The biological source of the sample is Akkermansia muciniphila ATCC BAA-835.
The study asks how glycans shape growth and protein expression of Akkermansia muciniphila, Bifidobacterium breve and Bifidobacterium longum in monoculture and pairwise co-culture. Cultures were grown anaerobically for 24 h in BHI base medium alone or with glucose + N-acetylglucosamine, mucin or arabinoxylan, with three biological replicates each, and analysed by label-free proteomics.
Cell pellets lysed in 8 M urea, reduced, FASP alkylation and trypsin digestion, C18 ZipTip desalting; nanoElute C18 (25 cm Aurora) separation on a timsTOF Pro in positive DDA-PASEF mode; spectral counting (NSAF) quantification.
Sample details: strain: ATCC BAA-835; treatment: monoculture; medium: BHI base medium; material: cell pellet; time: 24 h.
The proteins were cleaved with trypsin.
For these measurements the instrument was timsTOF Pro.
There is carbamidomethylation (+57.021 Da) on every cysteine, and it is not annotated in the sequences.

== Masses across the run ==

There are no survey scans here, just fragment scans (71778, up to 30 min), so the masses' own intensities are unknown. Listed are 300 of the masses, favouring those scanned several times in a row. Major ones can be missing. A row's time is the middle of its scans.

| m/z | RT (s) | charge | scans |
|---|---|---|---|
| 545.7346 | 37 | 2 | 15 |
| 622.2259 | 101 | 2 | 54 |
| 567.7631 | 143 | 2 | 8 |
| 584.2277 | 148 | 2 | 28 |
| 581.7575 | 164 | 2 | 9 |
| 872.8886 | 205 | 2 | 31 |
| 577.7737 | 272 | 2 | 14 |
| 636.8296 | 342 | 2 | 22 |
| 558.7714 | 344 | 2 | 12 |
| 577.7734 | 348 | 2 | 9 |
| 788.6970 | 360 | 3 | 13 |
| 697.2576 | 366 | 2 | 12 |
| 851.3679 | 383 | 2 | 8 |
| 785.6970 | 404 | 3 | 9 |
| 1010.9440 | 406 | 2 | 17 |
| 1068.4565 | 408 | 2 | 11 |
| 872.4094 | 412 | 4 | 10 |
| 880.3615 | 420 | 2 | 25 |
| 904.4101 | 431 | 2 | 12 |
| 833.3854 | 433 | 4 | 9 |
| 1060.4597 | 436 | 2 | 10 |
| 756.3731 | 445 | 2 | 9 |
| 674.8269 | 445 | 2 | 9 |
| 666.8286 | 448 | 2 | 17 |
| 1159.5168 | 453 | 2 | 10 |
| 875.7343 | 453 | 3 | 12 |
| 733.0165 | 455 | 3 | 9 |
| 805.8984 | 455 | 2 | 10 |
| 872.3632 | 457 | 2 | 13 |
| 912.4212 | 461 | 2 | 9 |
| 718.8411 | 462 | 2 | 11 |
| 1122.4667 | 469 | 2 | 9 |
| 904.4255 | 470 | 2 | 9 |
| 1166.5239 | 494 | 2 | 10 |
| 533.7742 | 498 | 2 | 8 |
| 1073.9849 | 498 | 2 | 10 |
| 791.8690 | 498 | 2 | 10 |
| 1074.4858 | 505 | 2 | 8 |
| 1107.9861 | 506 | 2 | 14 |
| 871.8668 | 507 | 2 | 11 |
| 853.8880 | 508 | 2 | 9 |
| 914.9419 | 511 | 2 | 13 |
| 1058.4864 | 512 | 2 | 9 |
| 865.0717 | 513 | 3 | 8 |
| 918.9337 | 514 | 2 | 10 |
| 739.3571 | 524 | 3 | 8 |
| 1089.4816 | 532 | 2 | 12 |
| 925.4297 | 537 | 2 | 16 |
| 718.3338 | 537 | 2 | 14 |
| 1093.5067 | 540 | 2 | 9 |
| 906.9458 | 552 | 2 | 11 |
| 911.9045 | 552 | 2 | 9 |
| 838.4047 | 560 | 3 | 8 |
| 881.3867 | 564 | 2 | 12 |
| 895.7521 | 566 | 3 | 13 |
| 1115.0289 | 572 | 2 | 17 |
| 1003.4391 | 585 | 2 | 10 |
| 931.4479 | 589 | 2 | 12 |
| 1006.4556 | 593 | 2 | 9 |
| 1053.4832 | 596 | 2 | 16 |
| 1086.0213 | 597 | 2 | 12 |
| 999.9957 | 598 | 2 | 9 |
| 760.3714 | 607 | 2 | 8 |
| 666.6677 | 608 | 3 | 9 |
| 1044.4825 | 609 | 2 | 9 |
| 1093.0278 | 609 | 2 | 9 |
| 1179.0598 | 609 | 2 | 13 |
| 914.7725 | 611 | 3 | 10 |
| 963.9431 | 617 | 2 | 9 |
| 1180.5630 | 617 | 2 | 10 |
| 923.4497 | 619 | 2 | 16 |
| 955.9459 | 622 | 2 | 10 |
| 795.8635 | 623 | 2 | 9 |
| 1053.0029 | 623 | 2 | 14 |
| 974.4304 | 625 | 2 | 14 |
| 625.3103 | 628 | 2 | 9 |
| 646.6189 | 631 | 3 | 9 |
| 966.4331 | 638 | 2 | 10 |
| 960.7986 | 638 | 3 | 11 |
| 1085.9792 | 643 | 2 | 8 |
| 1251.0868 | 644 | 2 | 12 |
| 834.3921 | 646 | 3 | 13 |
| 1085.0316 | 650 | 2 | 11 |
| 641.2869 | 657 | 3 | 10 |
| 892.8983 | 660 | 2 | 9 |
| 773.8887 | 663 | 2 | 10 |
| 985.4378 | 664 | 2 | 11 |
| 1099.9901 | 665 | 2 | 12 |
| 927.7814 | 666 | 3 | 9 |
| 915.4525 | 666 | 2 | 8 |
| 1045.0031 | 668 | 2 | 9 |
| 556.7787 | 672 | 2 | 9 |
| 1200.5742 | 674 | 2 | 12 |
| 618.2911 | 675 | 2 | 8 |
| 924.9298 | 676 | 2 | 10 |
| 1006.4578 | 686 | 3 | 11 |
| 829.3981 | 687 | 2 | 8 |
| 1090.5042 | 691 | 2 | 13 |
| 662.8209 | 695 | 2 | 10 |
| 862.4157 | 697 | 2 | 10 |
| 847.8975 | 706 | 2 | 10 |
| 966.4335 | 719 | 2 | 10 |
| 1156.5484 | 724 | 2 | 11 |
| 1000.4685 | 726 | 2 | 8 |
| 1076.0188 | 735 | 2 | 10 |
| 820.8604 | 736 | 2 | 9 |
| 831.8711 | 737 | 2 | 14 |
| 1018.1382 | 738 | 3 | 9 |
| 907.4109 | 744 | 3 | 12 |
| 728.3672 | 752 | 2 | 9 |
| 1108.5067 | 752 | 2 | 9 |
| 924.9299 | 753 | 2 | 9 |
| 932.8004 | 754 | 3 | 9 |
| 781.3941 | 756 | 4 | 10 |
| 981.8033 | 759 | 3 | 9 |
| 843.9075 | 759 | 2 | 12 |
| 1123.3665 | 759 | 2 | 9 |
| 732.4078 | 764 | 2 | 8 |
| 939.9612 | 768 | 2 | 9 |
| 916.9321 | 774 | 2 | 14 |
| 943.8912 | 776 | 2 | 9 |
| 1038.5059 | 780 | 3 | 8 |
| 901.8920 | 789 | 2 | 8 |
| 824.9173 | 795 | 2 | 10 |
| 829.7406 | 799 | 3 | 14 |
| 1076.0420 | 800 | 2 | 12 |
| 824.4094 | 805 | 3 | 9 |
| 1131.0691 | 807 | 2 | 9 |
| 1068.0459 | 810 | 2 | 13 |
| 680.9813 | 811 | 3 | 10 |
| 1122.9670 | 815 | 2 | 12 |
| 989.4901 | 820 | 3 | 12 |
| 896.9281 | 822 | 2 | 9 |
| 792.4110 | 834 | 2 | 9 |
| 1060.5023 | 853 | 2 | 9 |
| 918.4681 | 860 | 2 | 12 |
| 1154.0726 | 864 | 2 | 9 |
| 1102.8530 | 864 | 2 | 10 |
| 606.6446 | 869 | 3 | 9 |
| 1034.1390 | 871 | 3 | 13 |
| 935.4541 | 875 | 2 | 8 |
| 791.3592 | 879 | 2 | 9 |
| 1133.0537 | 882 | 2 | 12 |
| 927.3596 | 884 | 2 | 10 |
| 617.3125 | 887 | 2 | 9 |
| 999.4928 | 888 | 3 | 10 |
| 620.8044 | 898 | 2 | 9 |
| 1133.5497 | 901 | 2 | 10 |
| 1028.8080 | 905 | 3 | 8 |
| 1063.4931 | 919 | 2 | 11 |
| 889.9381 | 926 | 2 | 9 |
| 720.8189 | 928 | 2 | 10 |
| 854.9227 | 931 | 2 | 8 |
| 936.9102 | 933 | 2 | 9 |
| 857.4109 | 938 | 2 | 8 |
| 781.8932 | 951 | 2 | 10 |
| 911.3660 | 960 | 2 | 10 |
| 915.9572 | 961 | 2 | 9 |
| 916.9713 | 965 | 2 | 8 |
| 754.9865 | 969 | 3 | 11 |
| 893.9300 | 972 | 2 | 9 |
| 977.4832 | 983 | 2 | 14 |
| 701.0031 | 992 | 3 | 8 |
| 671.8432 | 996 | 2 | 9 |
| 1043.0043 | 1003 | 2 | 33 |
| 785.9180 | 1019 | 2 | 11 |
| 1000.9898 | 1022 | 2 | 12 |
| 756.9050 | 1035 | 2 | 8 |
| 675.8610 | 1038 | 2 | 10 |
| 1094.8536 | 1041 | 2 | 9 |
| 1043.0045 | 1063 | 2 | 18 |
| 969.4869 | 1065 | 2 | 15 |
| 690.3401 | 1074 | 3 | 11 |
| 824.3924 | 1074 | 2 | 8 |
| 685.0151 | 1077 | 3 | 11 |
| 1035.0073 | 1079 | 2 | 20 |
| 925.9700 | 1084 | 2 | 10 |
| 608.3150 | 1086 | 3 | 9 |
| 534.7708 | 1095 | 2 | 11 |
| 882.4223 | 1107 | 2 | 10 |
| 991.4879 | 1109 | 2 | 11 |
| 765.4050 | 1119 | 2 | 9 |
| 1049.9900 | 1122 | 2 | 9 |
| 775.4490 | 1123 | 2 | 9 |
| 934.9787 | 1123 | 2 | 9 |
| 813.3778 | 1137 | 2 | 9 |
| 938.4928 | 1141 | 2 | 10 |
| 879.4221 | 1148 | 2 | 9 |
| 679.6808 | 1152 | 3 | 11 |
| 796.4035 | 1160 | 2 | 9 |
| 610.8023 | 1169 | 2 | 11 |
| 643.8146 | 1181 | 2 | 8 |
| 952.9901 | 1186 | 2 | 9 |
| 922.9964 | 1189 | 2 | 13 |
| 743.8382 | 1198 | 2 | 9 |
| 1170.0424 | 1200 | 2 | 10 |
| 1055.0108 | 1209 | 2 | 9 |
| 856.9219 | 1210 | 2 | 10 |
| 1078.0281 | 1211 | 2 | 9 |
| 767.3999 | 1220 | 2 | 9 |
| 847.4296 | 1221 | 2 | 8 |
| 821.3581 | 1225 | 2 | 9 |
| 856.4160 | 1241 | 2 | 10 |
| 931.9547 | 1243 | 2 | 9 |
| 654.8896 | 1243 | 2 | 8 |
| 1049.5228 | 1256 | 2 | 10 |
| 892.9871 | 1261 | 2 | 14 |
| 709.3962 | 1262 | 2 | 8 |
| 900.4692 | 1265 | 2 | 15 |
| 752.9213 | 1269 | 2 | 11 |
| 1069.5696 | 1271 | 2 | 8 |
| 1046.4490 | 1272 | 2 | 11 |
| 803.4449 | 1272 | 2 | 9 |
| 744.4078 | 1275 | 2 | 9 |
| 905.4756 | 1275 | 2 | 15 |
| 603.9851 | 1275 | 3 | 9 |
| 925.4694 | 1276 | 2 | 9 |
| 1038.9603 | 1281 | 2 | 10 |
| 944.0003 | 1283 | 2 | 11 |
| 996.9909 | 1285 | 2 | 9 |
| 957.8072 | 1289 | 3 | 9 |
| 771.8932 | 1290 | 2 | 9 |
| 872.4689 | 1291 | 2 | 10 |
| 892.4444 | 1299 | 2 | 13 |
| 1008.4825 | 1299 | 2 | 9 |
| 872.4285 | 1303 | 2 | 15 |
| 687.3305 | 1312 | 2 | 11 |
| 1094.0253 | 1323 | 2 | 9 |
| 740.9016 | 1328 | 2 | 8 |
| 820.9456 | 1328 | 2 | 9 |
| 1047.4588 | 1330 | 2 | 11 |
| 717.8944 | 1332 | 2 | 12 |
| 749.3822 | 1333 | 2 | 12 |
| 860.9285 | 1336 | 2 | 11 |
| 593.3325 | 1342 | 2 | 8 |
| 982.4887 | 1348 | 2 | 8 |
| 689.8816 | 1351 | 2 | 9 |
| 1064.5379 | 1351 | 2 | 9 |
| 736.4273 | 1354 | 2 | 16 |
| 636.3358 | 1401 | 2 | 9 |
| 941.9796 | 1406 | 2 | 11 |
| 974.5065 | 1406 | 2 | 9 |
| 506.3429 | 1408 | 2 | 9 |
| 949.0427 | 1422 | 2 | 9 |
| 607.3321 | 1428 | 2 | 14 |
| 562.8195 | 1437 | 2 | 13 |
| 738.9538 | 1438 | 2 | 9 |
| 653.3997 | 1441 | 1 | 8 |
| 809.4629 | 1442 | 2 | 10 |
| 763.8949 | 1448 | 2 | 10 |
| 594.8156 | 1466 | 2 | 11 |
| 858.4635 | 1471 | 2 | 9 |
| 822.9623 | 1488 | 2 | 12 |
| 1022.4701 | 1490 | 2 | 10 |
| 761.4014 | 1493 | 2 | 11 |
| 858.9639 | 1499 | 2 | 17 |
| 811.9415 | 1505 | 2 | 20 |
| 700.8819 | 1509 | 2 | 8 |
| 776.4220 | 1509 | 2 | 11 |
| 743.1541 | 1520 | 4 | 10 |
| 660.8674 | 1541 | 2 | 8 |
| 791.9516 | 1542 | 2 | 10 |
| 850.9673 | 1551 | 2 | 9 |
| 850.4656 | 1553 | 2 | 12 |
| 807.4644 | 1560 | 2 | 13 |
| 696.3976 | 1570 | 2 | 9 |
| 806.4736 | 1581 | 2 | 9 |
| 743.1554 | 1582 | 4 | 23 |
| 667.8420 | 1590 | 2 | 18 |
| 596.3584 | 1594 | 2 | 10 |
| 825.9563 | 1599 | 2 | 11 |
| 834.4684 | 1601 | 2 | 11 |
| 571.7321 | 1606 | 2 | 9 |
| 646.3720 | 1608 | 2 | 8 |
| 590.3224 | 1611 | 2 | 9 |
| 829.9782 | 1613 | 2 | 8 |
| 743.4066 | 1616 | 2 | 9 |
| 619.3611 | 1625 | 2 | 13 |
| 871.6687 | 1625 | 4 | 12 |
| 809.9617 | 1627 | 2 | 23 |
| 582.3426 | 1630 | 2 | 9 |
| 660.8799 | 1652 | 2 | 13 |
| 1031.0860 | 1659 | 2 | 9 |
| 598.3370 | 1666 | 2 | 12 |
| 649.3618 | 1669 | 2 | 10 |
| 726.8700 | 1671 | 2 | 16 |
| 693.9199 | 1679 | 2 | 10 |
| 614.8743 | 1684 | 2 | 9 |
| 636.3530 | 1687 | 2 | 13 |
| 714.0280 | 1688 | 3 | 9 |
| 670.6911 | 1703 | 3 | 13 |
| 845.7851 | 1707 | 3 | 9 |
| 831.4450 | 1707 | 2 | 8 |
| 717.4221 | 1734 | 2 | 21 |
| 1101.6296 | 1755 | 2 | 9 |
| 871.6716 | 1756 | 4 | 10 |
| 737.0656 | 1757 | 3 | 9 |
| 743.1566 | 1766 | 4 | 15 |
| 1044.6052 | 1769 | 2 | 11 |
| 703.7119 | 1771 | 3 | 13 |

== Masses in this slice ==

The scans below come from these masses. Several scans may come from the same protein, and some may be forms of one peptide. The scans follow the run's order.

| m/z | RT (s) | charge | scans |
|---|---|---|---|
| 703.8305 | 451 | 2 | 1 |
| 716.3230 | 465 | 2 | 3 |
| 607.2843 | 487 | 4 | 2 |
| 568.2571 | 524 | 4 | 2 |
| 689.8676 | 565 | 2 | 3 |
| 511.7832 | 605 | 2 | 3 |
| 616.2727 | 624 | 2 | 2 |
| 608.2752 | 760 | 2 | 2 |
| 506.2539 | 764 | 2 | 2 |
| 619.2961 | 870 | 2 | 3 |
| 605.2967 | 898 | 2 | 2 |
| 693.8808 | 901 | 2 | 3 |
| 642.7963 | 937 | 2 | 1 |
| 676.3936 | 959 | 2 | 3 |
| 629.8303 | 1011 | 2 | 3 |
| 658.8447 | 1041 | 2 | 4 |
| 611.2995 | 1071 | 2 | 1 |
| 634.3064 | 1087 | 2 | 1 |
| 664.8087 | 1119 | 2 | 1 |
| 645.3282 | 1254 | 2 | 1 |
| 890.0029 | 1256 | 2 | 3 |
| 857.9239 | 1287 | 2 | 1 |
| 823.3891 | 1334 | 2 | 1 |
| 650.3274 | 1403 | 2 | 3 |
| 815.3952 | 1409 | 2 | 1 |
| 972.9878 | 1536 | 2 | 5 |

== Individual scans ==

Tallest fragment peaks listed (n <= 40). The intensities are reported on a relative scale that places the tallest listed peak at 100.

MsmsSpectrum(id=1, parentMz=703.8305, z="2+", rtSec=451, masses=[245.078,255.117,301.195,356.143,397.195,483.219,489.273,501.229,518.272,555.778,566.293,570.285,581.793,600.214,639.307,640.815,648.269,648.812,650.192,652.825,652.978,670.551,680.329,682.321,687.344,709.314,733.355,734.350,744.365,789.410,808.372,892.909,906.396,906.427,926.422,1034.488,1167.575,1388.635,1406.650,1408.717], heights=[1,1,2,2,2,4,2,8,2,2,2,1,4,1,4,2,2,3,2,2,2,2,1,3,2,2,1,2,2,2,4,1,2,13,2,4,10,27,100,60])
Assignment: EDKGAPEYSGTPR (90%)
Fragment annotation: 245.078 b2 | 356.143 b3-17 | 483.219 b5-18 | 501.229 b5 | 581.793 y11^2 | 639.307 y12^2 | 680.329 y6 | 709.314 b7-18 | 906.427 y8 | 1034.488 y10 | 1406.650 p

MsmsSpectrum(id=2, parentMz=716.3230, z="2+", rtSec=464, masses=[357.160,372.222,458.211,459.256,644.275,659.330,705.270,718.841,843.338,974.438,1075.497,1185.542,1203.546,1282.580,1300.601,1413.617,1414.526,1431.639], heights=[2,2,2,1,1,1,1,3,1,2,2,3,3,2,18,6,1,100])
Assignment: MPQTGEEAESPQK (99%)
Fragment annotation: 357.160 b3 | 372.222 y3 | 458.211 b4 | 459.256 y4 | 644.275 b6 | 659.330 y6 | 974.438 y9 | 1075.497 y10 | 1185.542 y11-18 | 1203.546 y11 | 1282.580 y12-18 | 1300.601 y12 | 1431.639 p

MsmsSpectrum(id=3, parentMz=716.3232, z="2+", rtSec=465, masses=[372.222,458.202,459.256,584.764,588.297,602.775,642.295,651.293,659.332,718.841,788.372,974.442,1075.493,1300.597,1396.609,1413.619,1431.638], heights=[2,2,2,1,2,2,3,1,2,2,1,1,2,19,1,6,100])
Same precursor as scan 2 and at about the same time. Recurring here: that scan's b4, y3, y4, y6, y9, y10 and y12.
Assignment: MPQTGEEAESPQK (99%)
Fragment annotation: 372.222 y3 | 458.202 b4 | 459.256 y4 | 588.297 y5 | 642.295 y12-17^2 | 659.332 y6 | 788.372 y7 | 974.442 y9 | 1075.493 y10 | 1300.597 y12 | 1431.638 p

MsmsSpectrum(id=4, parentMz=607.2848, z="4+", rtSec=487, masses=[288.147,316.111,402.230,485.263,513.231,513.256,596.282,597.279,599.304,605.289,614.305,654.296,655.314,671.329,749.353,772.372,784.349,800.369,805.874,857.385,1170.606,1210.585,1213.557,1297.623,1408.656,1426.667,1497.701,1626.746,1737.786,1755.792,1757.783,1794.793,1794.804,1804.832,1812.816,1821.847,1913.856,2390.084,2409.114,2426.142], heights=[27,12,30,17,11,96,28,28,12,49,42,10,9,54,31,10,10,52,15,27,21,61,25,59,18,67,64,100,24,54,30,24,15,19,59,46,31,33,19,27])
Assignment: RMPQTGEEAESPQKGDSWQHK (99%)
Fragment annotation: 288.147 b2 | 316.111 internal GEE | 485.263 a4 | 513.231 internal PQTGE | 513.256 b4 | 597.279 b5-17 | 614.305 b5 | 654.296 b6-17 | 671.329 b6 | 749.353 y13^2 | 772.372 a7 | 800.369 b7 | 857.385 y7 | 1210.585 y10 | 1213.557 p^2 | 1297.623 y11 | 1408.656 y12-18 | 1426.667 y12 | 1497.701 y13 | 1626.746 b15 | 1737.786 y15-18 | 1755.792 y15 | 1794.804 y16-18 | 1812.816 y16 | 1913.856 y17

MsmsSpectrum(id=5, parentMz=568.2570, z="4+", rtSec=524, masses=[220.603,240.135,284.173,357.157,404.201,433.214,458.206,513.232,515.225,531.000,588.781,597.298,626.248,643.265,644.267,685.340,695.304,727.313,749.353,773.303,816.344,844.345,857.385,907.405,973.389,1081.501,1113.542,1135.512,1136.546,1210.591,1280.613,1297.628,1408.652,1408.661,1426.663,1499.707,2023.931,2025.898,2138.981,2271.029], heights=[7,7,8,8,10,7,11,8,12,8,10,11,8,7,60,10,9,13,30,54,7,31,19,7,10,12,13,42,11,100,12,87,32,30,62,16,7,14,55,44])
Relative to scan 4, this peptide measures about 156.11 Da lighter. The peaks in common include scan 4's y7, y10, y11, y12 and y13^2. Moved by the same mass: scan 4's b6 to 515.225 (b5 here), b7 to 644.267 (b6 here).
Assignment: MPQTGEEAESPQKGDSWQHK (99%)
Fragment annotation: 284.173 y2 | 357.157 b3 | 404.201 y10^3 | 433.214 y11^3 | 458.206 b4 | 513.232 internal PQTGE | 515.225 b5 | 644.267 b6 | 685.340 y5 | 727.313 b14-17^2 | 749.353 y13^2 | 773.303 b7 | 844.345 b8 | 857.385 y7 | 973.389 b9 | 1113.542 y9 | 1135.512 p^2 | 1210.591 y10 | 1297.628 y11 | 1408.661 y12-18 | 1426.663 y12 | 2138.981 y19

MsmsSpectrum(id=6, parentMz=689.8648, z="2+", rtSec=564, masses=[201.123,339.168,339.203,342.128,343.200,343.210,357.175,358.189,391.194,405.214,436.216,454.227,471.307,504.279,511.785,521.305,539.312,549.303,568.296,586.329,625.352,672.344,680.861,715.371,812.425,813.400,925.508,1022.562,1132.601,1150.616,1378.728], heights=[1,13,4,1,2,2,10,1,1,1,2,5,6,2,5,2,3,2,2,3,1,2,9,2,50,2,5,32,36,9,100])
Assignment: EVQPIPEDKPAR (99%)
Fragment annotation: 201.123 a2 | 339.168 b3-18 | 339.203 internal QPI | 342.128 internal PED | 343.210 y3 | 357.175 b3 | 358.189 y6^2 | 436.216 b4-18 | 454.227 b4 | 471.307 y4 | 511.785 y9^2 | 549.303 b5-18 | 586.329 y5 | 625.352 y11^2 | 680.861 p-18^2 | 715.371 y6 | 812.425 y7 | 925.508 y8 | 1022.562 y9 | 1132.601 y10-18 | 1150.616 y10 | 1378.728 p

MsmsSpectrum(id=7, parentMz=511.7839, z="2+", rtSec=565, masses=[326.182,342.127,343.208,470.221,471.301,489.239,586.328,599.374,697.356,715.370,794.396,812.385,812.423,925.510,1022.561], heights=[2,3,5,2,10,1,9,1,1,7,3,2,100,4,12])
Relative to scan 6, the neutral mass is about 356.16 Da lighter. Recurring here: scan 6's y3, y4, y5, y6, y7 and y8.
Assignment: PIPEDKPAR (99%)
Fragment annotation: 326.182 y3-17 | 342.127 internal PED | 343.208 y3 | 470.221 internal PEDK | 471.301 y4 | 586.328 y5 | 697.356 y6-18 | 715.370 y6 | 812.423 y7 | 925.510 y8 | 1022.561 p

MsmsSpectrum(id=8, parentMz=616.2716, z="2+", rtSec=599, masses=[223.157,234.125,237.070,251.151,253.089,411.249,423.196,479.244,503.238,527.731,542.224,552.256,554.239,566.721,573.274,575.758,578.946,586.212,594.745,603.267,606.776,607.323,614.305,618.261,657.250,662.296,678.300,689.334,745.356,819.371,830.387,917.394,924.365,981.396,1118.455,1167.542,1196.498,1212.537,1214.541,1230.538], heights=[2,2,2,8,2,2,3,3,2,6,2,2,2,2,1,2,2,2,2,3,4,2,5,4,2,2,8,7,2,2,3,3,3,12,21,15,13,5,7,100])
Assignment: LHGDMPQM(ox)MR (55%) or LHGDMPQMM(ox)R (45%)
Fragment annotation, assuming the first: 223.157 a2 | 251.151 b2 | 423.196 b4 | 554.239 b5 | 614.305 y5-64 | 678.300 y5 | 917.394 y8-64 | 924.365 y7 | 981.396 y8 | 1118.455 y9

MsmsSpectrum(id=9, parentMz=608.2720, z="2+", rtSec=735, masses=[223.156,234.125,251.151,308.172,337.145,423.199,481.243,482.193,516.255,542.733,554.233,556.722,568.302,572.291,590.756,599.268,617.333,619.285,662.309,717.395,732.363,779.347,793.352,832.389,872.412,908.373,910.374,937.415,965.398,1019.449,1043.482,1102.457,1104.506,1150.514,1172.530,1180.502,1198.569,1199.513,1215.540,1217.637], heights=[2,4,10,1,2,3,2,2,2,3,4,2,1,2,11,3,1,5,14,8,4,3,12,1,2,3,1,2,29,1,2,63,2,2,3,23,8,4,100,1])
Assignment: LHGDMPQMMR (99%)
Fragment annotation: 223.156 a2 | 251.151 b2 | 308.172 b3 | 423.199 b4 | 542.733 y9-18^2 | 554.233 b5 | 599.268 p-18^2 | 662.309 y5 | 779.347 b7 | 793.352 y6 | 908.373 y7 | 910.374 b8 | 965.398 y8 | 1102.457 y9 | 1215.540 p

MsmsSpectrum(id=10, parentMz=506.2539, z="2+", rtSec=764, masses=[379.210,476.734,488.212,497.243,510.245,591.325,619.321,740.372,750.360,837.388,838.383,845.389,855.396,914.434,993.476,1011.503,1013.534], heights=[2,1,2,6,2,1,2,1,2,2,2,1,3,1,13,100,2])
Assignment: RDFSLMSR (90%)
Fragment annotation: 497.243 p-18^2 | 591.325 a5 | 619.321 b5 | 740.372 y6 | 750.360 b6 | 837.388 b7 | 838.383 y7-17 | 855.396 y7 | 1011.503 p

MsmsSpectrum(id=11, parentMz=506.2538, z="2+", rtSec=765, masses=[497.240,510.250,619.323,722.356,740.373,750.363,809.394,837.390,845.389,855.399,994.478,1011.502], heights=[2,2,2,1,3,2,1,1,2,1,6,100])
The same precursor as scan 10 and at about the same time. Shared peaks include scan 10's b5, b6, b7, y6 and y7.
Assignment: RDFSLMSR (90%)
Fragment annotation: 619.323 b5 | 722.356 y6-18 | 740.373 y6 | 750.363 b6 | 809.394 a7 | 837.390 b7 | 855.399 y7 | 1011.502 p

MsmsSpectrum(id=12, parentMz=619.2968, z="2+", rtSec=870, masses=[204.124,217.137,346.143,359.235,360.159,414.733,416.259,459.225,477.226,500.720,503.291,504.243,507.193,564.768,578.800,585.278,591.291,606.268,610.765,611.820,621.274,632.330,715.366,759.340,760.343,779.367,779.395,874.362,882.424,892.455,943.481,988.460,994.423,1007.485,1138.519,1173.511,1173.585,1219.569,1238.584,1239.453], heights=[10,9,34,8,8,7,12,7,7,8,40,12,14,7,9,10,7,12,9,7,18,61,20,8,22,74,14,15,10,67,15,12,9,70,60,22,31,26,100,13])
Assignment: VMDLM(ox)ESGALR (99%)
Fragment annotation: 346.143 b3 | 359.235 y3 | 360.159 internal MDL | 416.259 y4 | 459.225 b4 | 503.291 y5 | 504.243 y9^2 | 507.193 internal MDLM(ox) | 606.268 b5 | 632.330 y6 | 715.366 y7-64 | 779.367 y7 | 892.455 y8 | 943.481 y9-64 | 1007.485 y9 | 1138.519 y10

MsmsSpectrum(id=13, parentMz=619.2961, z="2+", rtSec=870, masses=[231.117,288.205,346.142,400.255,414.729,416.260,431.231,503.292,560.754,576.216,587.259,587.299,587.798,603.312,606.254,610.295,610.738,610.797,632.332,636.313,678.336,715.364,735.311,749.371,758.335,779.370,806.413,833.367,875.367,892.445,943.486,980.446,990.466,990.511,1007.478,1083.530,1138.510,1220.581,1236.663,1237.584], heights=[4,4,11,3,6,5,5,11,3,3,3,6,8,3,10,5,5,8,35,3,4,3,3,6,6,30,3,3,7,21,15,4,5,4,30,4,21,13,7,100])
The same precursor as scan 12 and at about the same time. Shared peaks include that scan's b5, y4, y5, y6, y7, y8, y9 and y10.
Assignment: VMDLM(ox)ESGALR (99%)
Fragment annotation: 231.117 b2 | 288.205 y2 | 346.142 b3 | 416.260 y4 | 503.292 y5 | 560.754 y10-18^2 | 587.299 p-64^2 | 587.798 p-64^2 M+1 | 606.254 b5 | 610.295 p-18^2 | 610.797 p-17^2 | 632.332 y6 | 735.311 b6 | 758.335 b7-64 | 779.370 y7 | 892.445 y8 | 943.486 y9-64 | 990.466 y9-17 | 1007.478 y9 | 1138.510 y10 | 1237.584 p

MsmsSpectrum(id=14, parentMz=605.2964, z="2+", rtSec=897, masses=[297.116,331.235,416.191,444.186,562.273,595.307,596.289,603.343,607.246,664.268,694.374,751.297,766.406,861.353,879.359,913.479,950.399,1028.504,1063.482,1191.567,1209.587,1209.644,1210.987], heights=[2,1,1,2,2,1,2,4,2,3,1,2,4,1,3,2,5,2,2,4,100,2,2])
Assignment: VMDLM(ox)ESGALK (25%) or VM(ox)DLMESGALK (10%)
Fragment annotation, assuming the first: 331.235 y3 | 596.289 p-18^2 | 861.353 b8-18 | 879.359 b8 | 950.399 b9 | 1063.482 b10 | 1209.587 p

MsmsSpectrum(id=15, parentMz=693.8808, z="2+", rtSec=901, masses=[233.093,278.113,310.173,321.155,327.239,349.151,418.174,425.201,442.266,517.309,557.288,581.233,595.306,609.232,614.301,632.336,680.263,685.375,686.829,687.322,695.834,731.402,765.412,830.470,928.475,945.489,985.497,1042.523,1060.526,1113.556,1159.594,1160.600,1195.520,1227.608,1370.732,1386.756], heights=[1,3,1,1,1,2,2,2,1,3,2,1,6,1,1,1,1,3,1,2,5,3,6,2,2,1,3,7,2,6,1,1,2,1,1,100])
Assignment: KVVDDVVDGLTAR (99%)
Fragment annotation: 327.239 b3 | 442.266 b4 | 517.309 y5 | 557.288 b5 | 632.336 y6 | 685.375 p-17^2 | 731.402 y7 | 830.470 y8 | 928.475 y9-17 | 945.489 y9 | 1042.523 y10-18 | 1060.526 y10 | 1159.594 y11 | 1160.600 y11 M+1 | 1386.756 p

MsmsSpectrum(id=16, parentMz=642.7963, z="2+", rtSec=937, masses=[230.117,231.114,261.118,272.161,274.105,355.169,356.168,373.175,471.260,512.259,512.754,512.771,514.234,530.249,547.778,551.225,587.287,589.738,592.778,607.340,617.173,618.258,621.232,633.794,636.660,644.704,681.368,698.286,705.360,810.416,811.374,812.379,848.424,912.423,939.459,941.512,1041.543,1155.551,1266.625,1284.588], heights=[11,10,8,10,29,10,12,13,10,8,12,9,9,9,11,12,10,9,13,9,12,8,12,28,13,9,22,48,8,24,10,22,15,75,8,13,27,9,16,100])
Assignment: GDTVTLFM(ox)N(deam)GGR (80%)
Fragment annotation: 274.105 b3 | 373.175 b4 | 547.778 y10-18^2 | 551.225 y5 | 633.794 p-18^2 | 698.286 y6 | 811.374 y7 | 848.424 y8-64 | 912.423 y8 | 1284.588 p

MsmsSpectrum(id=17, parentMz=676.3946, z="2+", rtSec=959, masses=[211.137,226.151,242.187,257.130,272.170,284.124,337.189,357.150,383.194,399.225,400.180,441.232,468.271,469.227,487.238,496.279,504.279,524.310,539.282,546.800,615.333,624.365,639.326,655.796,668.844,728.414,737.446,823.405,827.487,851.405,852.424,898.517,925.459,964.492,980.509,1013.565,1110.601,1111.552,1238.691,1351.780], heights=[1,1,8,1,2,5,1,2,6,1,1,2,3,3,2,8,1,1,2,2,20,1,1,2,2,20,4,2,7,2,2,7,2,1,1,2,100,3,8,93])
Assignment: LKPDAVLPEELK (99%)
Fragment annotation: 242.187 b2 | 284.124 internal PDA | 383.194 internal PDAV | 399.225 internal DAVL | 469.227 internal LPEE | 496.279 internal PDAVL | 546.800 b10^2 | 615.333 y5 | 624.365 b6 | 728.414 y6 | 737.446 b7 | 827.487 y7 | 898.517 y8 | 1013.565 y9 | 1110.601 y10 | 1238.691 y11 | 1351.780 p

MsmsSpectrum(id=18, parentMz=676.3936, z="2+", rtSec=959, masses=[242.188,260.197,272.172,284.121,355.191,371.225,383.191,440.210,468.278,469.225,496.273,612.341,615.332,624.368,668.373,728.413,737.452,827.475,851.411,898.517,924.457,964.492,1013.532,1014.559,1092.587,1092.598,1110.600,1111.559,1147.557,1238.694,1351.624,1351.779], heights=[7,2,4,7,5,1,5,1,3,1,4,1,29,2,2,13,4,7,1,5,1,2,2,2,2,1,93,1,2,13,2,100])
The same precursor as scan 17 and at about the same time. The peaks in common include that scan's b6, b7, y5, y6, y7, y8, y10 and y11.
Assignment: LKPDAVLPEELK (99%)
Fragment annotation: 242.188 b2 | 260.197 y2 | 284.121 internal PDA | 371.225 y3-18 | 383.191 internal PDAV | 469.225 internal LPEE | 496.273 internal PDAVL | 615.332 y5 | 624.368 b6 | 728.413 y6 | 737.452 b7 | 827.475 y7 | 898.517 y8 | 1013.532 y9 | 1092.598 b10 | 1110.600 y10 | 1238.694 y11 | 1351.779 p

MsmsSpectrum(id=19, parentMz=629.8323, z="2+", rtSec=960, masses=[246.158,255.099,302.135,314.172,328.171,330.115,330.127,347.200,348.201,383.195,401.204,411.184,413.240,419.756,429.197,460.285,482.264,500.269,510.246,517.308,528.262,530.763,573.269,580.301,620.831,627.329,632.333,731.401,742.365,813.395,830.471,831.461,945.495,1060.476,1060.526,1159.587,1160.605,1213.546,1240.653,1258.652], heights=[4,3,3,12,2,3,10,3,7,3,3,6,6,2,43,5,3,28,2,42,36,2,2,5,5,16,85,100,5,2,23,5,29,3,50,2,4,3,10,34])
Against scan 15, this peptide measures about 128.10 Da lighter. The peaks in common include that scan's y5, y6, y7, y8, y9, y10 and y11. Moved by the same mass: scan 15's b4 to 314.172 (b3 here), b5 to 429.197 (b4 here).
Assignment: VVDDVVDGLTAR (99%)
Fragment annotation: 246.158 y2 | 314.172 b3 | 330.127 internal VDD | 347.200 y3 | 401.204 a4 | 411.184 b4-18 | 429.197 b4 | 460.285 y4 | 500.269 a5 | 510.246 b5-18 | 517.308 y5 | 528.262 b5 | 530.763 y10^2 | 580.301 y11^2 | 620.831 p-18^2 | 627.329 b6 | 632.333 y6 | 731.401 y7 | 742.365 b7 | 830.471 y8 | 945.495 y9 | 1060.526 y10 | 1159.587 y11 | 1258.652 p

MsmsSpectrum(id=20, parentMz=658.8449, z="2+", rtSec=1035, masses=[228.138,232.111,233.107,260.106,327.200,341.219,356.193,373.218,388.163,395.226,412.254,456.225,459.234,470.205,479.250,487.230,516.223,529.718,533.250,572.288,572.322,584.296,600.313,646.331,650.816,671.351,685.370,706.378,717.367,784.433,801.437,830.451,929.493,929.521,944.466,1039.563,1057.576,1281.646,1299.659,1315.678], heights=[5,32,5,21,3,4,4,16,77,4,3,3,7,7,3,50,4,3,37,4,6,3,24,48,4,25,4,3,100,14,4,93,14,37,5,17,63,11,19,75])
Assignment: CVQVLALCPTR (99%)
Fragment annotation: 232.111 a2 | 260.106 b2 | 327.200 internal VQV | 341.219 internal QVL | 356.193 y3-17 | 373.218 y3 | 388.163 b3 | 412.254 internal QVLA | 459.234 a4 | 470.205 b4-17 | 487.230 b4 | 516.223 y4-17 | 533.250 y4 | 572.322 a5 | 600.313 b5 | 646.331 y5 | 671.351 b6 | 717.367 y6 | 784.433 b7 | 830.451 y7 | 929.521 y8 | 944.466 b8 | 1039.563 y9-18 | 1057.576 y9

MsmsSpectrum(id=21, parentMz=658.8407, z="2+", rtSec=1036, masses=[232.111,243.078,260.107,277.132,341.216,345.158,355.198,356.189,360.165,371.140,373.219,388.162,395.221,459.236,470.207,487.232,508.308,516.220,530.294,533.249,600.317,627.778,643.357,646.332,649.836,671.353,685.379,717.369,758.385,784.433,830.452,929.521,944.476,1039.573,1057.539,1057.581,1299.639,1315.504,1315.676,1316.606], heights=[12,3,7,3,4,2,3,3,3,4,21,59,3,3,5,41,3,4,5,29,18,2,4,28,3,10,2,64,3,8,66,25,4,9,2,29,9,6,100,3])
Same precursor as scan 20 and at about the same time. Shared peaks include scan 20's b7, y3, y4, y5, y6, y7, y8 and y9.
Assignment: CVQVLALCPTR (99%)
Fragment annotation: 232.111 a2 | 260.107 b2 | 341.216 internal QVL | 345.158 internal ALC | 356.189 y3-17 | 360.165 a3 | 371.140 b3-17 | 373.219 y3 | 388.162 b3 | 459.236 a4 | 470.207 b4-17 | 487.232 b4 | 516.220 y4-17 | 533.249 y4 | 600.317 b5 | 643.357 a6 | 646.332 y5 | 649.836 p-18^2 | 671.353 b6 | 717.369 y6 | 784.433 b7 | 830.452 y7 | 929.521 y8 | 1039.573 y9-18 | 1057.581 y9

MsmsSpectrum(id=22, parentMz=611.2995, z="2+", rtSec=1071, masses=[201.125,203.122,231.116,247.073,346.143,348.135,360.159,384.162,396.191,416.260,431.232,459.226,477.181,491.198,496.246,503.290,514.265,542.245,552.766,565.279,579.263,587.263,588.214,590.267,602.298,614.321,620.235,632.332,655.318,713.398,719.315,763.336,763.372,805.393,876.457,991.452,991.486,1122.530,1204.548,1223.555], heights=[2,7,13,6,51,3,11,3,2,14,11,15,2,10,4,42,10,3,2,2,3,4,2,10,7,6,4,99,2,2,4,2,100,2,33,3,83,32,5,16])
Relative to scan 13, this peptide measures about 15.99 Da lighter. Shared peaks include that scan's b2, b3, y4, y5 and y6. Moved by the same mass: scan 13's b5 to 590.267, b6 to 719.315, y7 to 763.372, y8 to 876.457, y9 to 991.486.
Assignment: VMDLMESGALR (99%)
Fragment annotation: 203.122 a2 | 231.116 b2 | 247.073 internal MD | 346.143 b3 | 360.159 internal MDL | 416.260 y4 | 431.232 a4 | 459.226 b4 | 491.198 internal MDLM | 496.246 y9^2 | 503.290 y5 | 552.766 y10-18^2 | 590.267 b5 | 602.298 p-18^2 | 614.321 y6-18 | 632.332 y6 | 719.315 b6 | 763.372 y7 | 876.457 y8 | 991.486 y9 | 1122.530 y10

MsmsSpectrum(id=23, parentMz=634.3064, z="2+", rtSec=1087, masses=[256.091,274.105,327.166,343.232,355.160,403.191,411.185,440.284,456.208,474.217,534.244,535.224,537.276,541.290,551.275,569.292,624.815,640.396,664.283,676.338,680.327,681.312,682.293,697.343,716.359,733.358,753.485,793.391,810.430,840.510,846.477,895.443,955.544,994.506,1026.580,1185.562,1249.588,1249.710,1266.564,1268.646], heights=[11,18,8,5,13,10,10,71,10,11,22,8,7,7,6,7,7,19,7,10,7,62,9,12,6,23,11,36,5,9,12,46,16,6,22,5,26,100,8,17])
Assignment: GDTVTLFMNGGR (90%)
Fragment annotation: 256.091 b3-18 | 274.105 b3 | 355.160 b4-18 | 456.208 b5-18 | 474.217 b5 | 534.244 y5 | 569.292 b6-18 | 664.283 y6-17 | 681.312 y6 | 716.359 b7-18 | 895.443 y8 | 994.506 y9
Probably co-isolated: QIADSLSIPPVK, 2+, precursor 634.36. Ions: 343.232 y3 | 440.284 y4 | 640.396 y6 | 753.485 y7 | 955.544 y9 | 1026.580 y10

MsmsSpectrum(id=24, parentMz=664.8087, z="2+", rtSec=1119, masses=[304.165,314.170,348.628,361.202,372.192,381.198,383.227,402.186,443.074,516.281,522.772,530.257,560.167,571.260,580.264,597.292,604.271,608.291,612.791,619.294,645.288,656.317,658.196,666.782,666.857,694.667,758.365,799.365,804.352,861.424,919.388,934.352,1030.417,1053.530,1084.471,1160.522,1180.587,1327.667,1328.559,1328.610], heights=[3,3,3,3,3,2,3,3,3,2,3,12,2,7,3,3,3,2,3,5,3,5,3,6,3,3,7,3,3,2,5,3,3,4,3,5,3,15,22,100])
Assignment: PALECIDPEER (99%)
Fragment annotation: 304.165 y2 | 530.257 y4 | 571.260 b5 | 645.288 y5 | 758.365 y6 | 799.365 b7 | 1030.417 y8-17 | 1160.522 y9 | 1328.610 p

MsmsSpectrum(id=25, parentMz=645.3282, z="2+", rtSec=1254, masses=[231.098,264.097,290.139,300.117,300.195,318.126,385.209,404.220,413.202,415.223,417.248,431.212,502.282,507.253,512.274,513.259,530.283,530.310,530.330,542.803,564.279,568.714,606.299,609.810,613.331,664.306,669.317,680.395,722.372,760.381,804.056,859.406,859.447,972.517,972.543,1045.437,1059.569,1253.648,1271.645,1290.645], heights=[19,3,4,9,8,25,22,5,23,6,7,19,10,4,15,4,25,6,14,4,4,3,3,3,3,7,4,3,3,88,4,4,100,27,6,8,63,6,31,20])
Assignment: TESLVDDILER (99%)
Fragment annotation: 231.098 b2 | 290.139 a3 | 300.117 b3-18 | 300.195 internal SLV | 318.126 b3 | 413.202 b4-18 | 417.248 y3 | 431.212 b4 | 512.274 b5-18 | 530.283 b5 | 530.330 y4 | 760.381 y6 | 859.447 y7 | 972.543 y8 | 1059.569 y9

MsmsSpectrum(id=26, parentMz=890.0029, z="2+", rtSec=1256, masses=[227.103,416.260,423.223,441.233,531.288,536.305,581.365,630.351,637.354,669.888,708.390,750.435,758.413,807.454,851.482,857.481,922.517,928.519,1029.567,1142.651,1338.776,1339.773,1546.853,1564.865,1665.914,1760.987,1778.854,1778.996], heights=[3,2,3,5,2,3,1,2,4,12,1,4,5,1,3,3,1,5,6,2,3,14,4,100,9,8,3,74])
Assignment: LTPEPVLTAVQVDQLR (99%)
Fragment annotation: 227.103 internal PE | 416.260 y3 | 423.223 b4-18 | 441.233 b4 | 531.288 y4 | 536.305 internal PEPVL | 581.365 internal PVLTAV | 630.351 y5 | 637.354 b6 | 669.888 y12^2 | 750.435 b7 | 758.413 y6 | 851.482 b8 | 857.481 y7 | 922.517 b9 | 928.519 y8 | 1029.567 y9 | 1142.651 y10 | 1338.776 y12 | 1546.853 y14-18 | 1564.865 y14 | 1665.914 y15 | 1778.996 p

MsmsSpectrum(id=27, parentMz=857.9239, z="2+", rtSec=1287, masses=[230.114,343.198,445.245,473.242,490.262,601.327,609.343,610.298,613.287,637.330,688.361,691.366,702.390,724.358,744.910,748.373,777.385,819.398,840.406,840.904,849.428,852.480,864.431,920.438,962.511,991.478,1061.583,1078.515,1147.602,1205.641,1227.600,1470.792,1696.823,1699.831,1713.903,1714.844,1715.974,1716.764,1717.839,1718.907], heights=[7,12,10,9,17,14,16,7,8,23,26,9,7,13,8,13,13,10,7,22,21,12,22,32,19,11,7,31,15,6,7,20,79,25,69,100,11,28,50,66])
Assignment: QTLFFSATMSPEISR (99%)
Fragment annotation: 230.114 b2 | 343.198 b3 | 473.242 b4-17 | 490.262 b4 | 601.327 y5 | 613.287 y11^2 | 637.330 b5 | 688.361 y6 | 724.358 b6 | 777.385 b7-18 | 819.398 y7 | 920.438 y8 | 991.478 y9 | 1078.515 y10 | 1714.844 p

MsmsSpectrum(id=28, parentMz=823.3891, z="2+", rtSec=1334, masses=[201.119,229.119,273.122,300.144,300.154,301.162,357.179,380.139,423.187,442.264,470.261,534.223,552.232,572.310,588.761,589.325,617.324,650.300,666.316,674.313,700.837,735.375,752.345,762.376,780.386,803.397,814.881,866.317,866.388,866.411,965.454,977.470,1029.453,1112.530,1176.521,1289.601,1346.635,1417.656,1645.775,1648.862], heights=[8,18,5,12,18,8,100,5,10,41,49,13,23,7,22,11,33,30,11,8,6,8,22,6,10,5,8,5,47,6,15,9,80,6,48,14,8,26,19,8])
Assignment: DIAGLFYNTVEM(ox)EK (99%)
Fragment annotation: 201.119 a2 | 229.119 b2 | 300.154 b3 | 357.179 b4 | 423.187 y3 | 442.264 a5 | 470.261 b5 | 534.223 y4-18 | 552.232 y4 | 588.761 y9^2 | 617.324 b6 | 752.345 y6 | 762.376 b7-18 | 780.386 b7 | 814.881 p-17^2 | 866.388 y7 | 965.454 y8-64 | 977.470 b9-18 | 1029.453 y8 | 1176.521 y9 | 1289.601 y10 | 1346.635 y11 | 1417.656 y12 | 1645.775 p

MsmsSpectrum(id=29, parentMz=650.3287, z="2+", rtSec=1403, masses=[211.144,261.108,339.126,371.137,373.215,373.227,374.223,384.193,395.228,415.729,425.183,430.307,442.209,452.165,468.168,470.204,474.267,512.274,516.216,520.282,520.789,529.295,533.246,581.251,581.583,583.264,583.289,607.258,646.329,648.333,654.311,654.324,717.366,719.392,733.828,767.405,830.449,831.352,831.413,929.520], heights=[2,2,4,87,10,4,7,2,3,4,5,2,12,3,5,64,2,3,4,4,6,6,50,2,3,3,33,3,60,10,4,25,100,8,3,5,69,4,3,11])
Relative to scan 21, this peptide measures about 17.02 Da lighter. The peaks in common include that scan's y3, y4, y5, y6, y7 and y8. Shifted by that mass: that scan's b3 to 371.137, b4 to 470.204, b5 to 583.289, b6 to 654.324, b7 to 767.405.
Assignment: CVQ(-nh3)VLALCPTR (70%)
Fragment annotation: 371.137 b3 | 373.215 y3 | 395.228 internal Q(-nh3)VLA | 415.729 y7^2 | 442.209 a4 | 470.204 b4 | 516.216 y4-17 | 533.246 y4 | 583.289 b5 | 646.329 y5 | 654.324 b6 | 717.366 y6 | 767.405 b7 | 830.449 y7 | 929.520 y8

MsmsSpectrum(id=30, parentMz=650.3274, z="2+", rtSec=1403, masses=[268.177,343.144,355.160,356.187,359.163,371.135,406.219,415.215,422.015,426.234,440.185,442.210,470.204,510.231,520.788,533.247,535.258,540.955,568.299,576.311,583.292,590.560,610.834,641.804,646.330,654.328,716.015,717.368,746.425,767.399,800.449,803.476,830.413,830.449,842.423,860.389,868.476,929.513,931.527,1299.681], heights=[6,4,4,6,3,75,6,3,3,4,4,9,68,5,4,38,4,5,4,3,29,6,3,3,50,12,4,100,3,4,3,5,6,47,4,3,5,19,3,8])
Against scan 21, the neutral mass is about 17.03 Da lighter. The peaks in common include scan 21's y4, y5, y6, y7 and y8. Moved by the same mass: scan 21's b3 to 371.135, b4 to 470.204, b5 to 583.292, b6 to 654.328, b7 to 767.399.
Assignment: CVQ(-nh3)VLALCPTR (75%)
Fragment annotation: 343.144 a3 | 356.187 y3-17 | 371.135 b3 | 442.210 a4 | 470.204 b4 | 520.788 y9^2 | 533.247 y4 | 583.292 b5 | 641.804 p-17^2 | 646.330 y5 | 654.328 b6 | 717.368 y6 | 767.399 b7 | 830.449 y7 | 929.513 y8

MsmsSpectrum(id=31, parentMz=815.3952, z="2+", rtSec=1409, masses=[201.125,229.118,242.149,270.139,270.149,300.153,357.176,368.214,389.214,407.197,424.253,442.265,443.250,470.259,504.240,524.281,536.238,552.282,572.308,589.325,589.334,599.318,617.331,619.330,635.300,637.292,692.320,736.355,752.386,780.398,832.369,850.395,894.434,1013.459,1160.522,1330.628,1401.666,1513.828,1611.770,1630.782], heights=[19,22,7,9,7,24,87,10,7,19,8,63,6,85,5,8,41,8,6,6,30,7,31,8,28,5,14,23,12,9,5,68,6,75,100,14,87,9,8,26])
Relative to scan 28, this peptide measures about 15.99 Da lighter. The peaks in common include scan 28's b2, b3, b4, b5, b6 and b7. Shifted by that mass: that scan's y3 to 407.197, y4 to 536.238, y6 to 736.355, y7 to 850.395, y8 to 1013.459.
Assignment: DIAGLFYNTVEMEK (99%)
Fragment annotation: 201.125 a2 | 229.118 b2 | 242.149 internal IAG | 300.153 b3 | 357.176 b4 | 389.214 internal AGLF | 407.197 y3 | 442.265 a5 | 470.259 b5 | 536.238 y4 | 589.334 a6 | 599.318 b6-18 | 617.331 b6 | 635.300 y5 | 736.355 y6 | 780.398 b7 | 850.395 y7 | 894.434 b8 | 1013.459 y8 | 1160.522 y9 | 1330.628 y11 | 1401.666 y12

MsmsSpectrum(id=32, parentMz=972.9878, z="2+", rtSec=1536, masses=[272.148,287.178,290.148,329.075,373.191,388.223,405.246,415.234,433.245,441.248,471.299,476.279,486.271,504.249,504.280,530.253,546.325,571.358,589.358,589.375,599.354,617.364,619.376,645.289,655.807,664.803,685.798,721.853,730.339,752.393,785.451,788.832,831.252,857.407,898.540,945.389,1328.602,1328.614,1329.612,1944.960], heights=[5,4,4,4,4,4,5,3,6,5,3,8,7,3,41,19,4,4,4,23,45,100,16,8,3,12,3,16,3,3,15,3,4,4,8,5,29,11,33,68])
Assignment: TLAFAIPALECIDPEER (90%)
Fragment annotation: 290.148 internal AFA | 405.246 a4 | 415.234 b4-18 | 433.245 b4 | 486.271 b5-18 | 504.280 b5 | 530.253 y4 | 599.354 b6-18 | 617.364 b6 | 645.289 y5 | 655.807 y11-18^2 | 664.803 y11^2 | 785.451 b8 | 857.407 y15-17^2 | 898.540 b9 | 1328.614 y11 | 1944.960 p

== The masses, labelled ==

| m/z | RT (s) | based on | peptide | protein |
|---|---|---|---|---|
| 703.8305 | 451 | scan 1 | EDKGAPEYSGTPR | RNA helicase (B2UNH8) |
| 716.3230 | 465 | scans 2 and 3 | MPQTGEEAESPQK | RNA helicase (B2UNH8) |
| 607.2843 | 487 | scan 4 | RMPQTGEEAESPQKGDSWQHK | RNA helicase (B2UNH8) |
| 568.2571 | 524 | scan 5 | MPQTGEEAESPQKGDSWQHK | RNA helicase (B2UNH8) |
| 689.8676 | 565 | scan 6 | EVQPIPEDKPAR | RNA helicase (B2UNH8) |
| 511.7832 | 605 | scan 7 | PIPEDKPAR | RNA helicase (B2UNH8) |
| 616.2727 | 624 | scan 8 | LHGDMPQM(ox)MR (site uncertain) | RNA helicase (B2UNH8) |
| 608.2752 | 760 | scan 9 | LHGDMPQMMR | RNA helicase (B2UNH8) |
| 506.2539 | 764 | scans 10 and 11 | RDFSLMSR | RNA helicase (B2UNH8) |
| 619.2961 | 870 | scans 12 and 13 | VMDLM(ox)ESGALR | RNA helicase (B2UNH8) |
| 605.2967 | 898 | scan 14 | VMDLM(ox)ESGALK (only a guess) | a variant or close relative of RNA helicase (B2UNH8), if the peptide is right |
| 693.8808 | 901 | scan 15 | KVVDDVVDGLTAR | RNA helicase (B2UNH8) |
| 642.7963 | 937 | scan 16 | GDTVTLFM(ox)N(deam)GGR (uncertain) | RNA helicase (B2UNH8), if the peptide is right |
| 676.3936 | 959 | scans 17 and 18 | LKPDAVLPEELK | RNA helicase (B2UNH8) |
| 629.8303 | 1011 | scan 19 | VVDDVVDGLTAR | RNA helicase (B2UNH8) |
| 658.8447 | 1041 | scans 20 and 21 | CVQVLALCPTR | RNA helicase (B2UNH8) |
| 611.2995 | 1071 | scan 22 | VMDLMESGALR | RNA helicase (B2UNH8) |
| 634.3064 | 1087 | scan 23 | GDTVTLFMNGGR | RNA helicase (B2UNH8) |
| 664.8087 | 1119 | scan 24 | PALECIDPEER | RNA helicase (B2UNH8) |
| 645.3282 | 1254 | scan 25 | TESLVDDILER | RNA helicase (B2UNH8) |
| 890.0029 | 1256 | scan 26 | LTPEPVLTAVQVDQLR | RNA helicase (B2UNH8) |
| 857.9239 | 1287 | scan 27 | QTLFFSATMSPEISR | RNA helicase (B2UNH8) |
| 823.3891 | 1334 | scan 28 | DIAGLFYNTVEM(ox)EK | RNA helicase (B2UNH8) |
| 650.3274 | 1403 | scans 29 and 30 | CVQ(-nh3)VLALCPTR (uncertain) | RNA helicase (B2UNH8), if the peptide is right |
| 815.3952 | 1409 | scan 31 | DIAGLFYNTVEMEK | RNA helicase (B2UNH8) |
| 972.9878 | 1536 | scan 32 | TLAFAIPALECIDPEER | RNA helicase (B2UNH8) |

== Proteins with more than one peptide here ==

- Scans 1, 2, 3, 4, 5, 6, 7, 8, 9, 10, 11, 12, 13, 15, 17, 18, 19, 20, 21, 22, 23, 24, 25, 26, 27, 28, 31 and 32: 20 peptides of RNA helicase (Amuc_0452, B2UNH8). These scans cover residues 56-83, 135-145, 181-195, 255-267, 274-283, 351-358, 367-405, 429-440, 444-476, 484-497 and 540-552 of its 604 residues. Scans 14, 16, 29 and 30 may belong here too.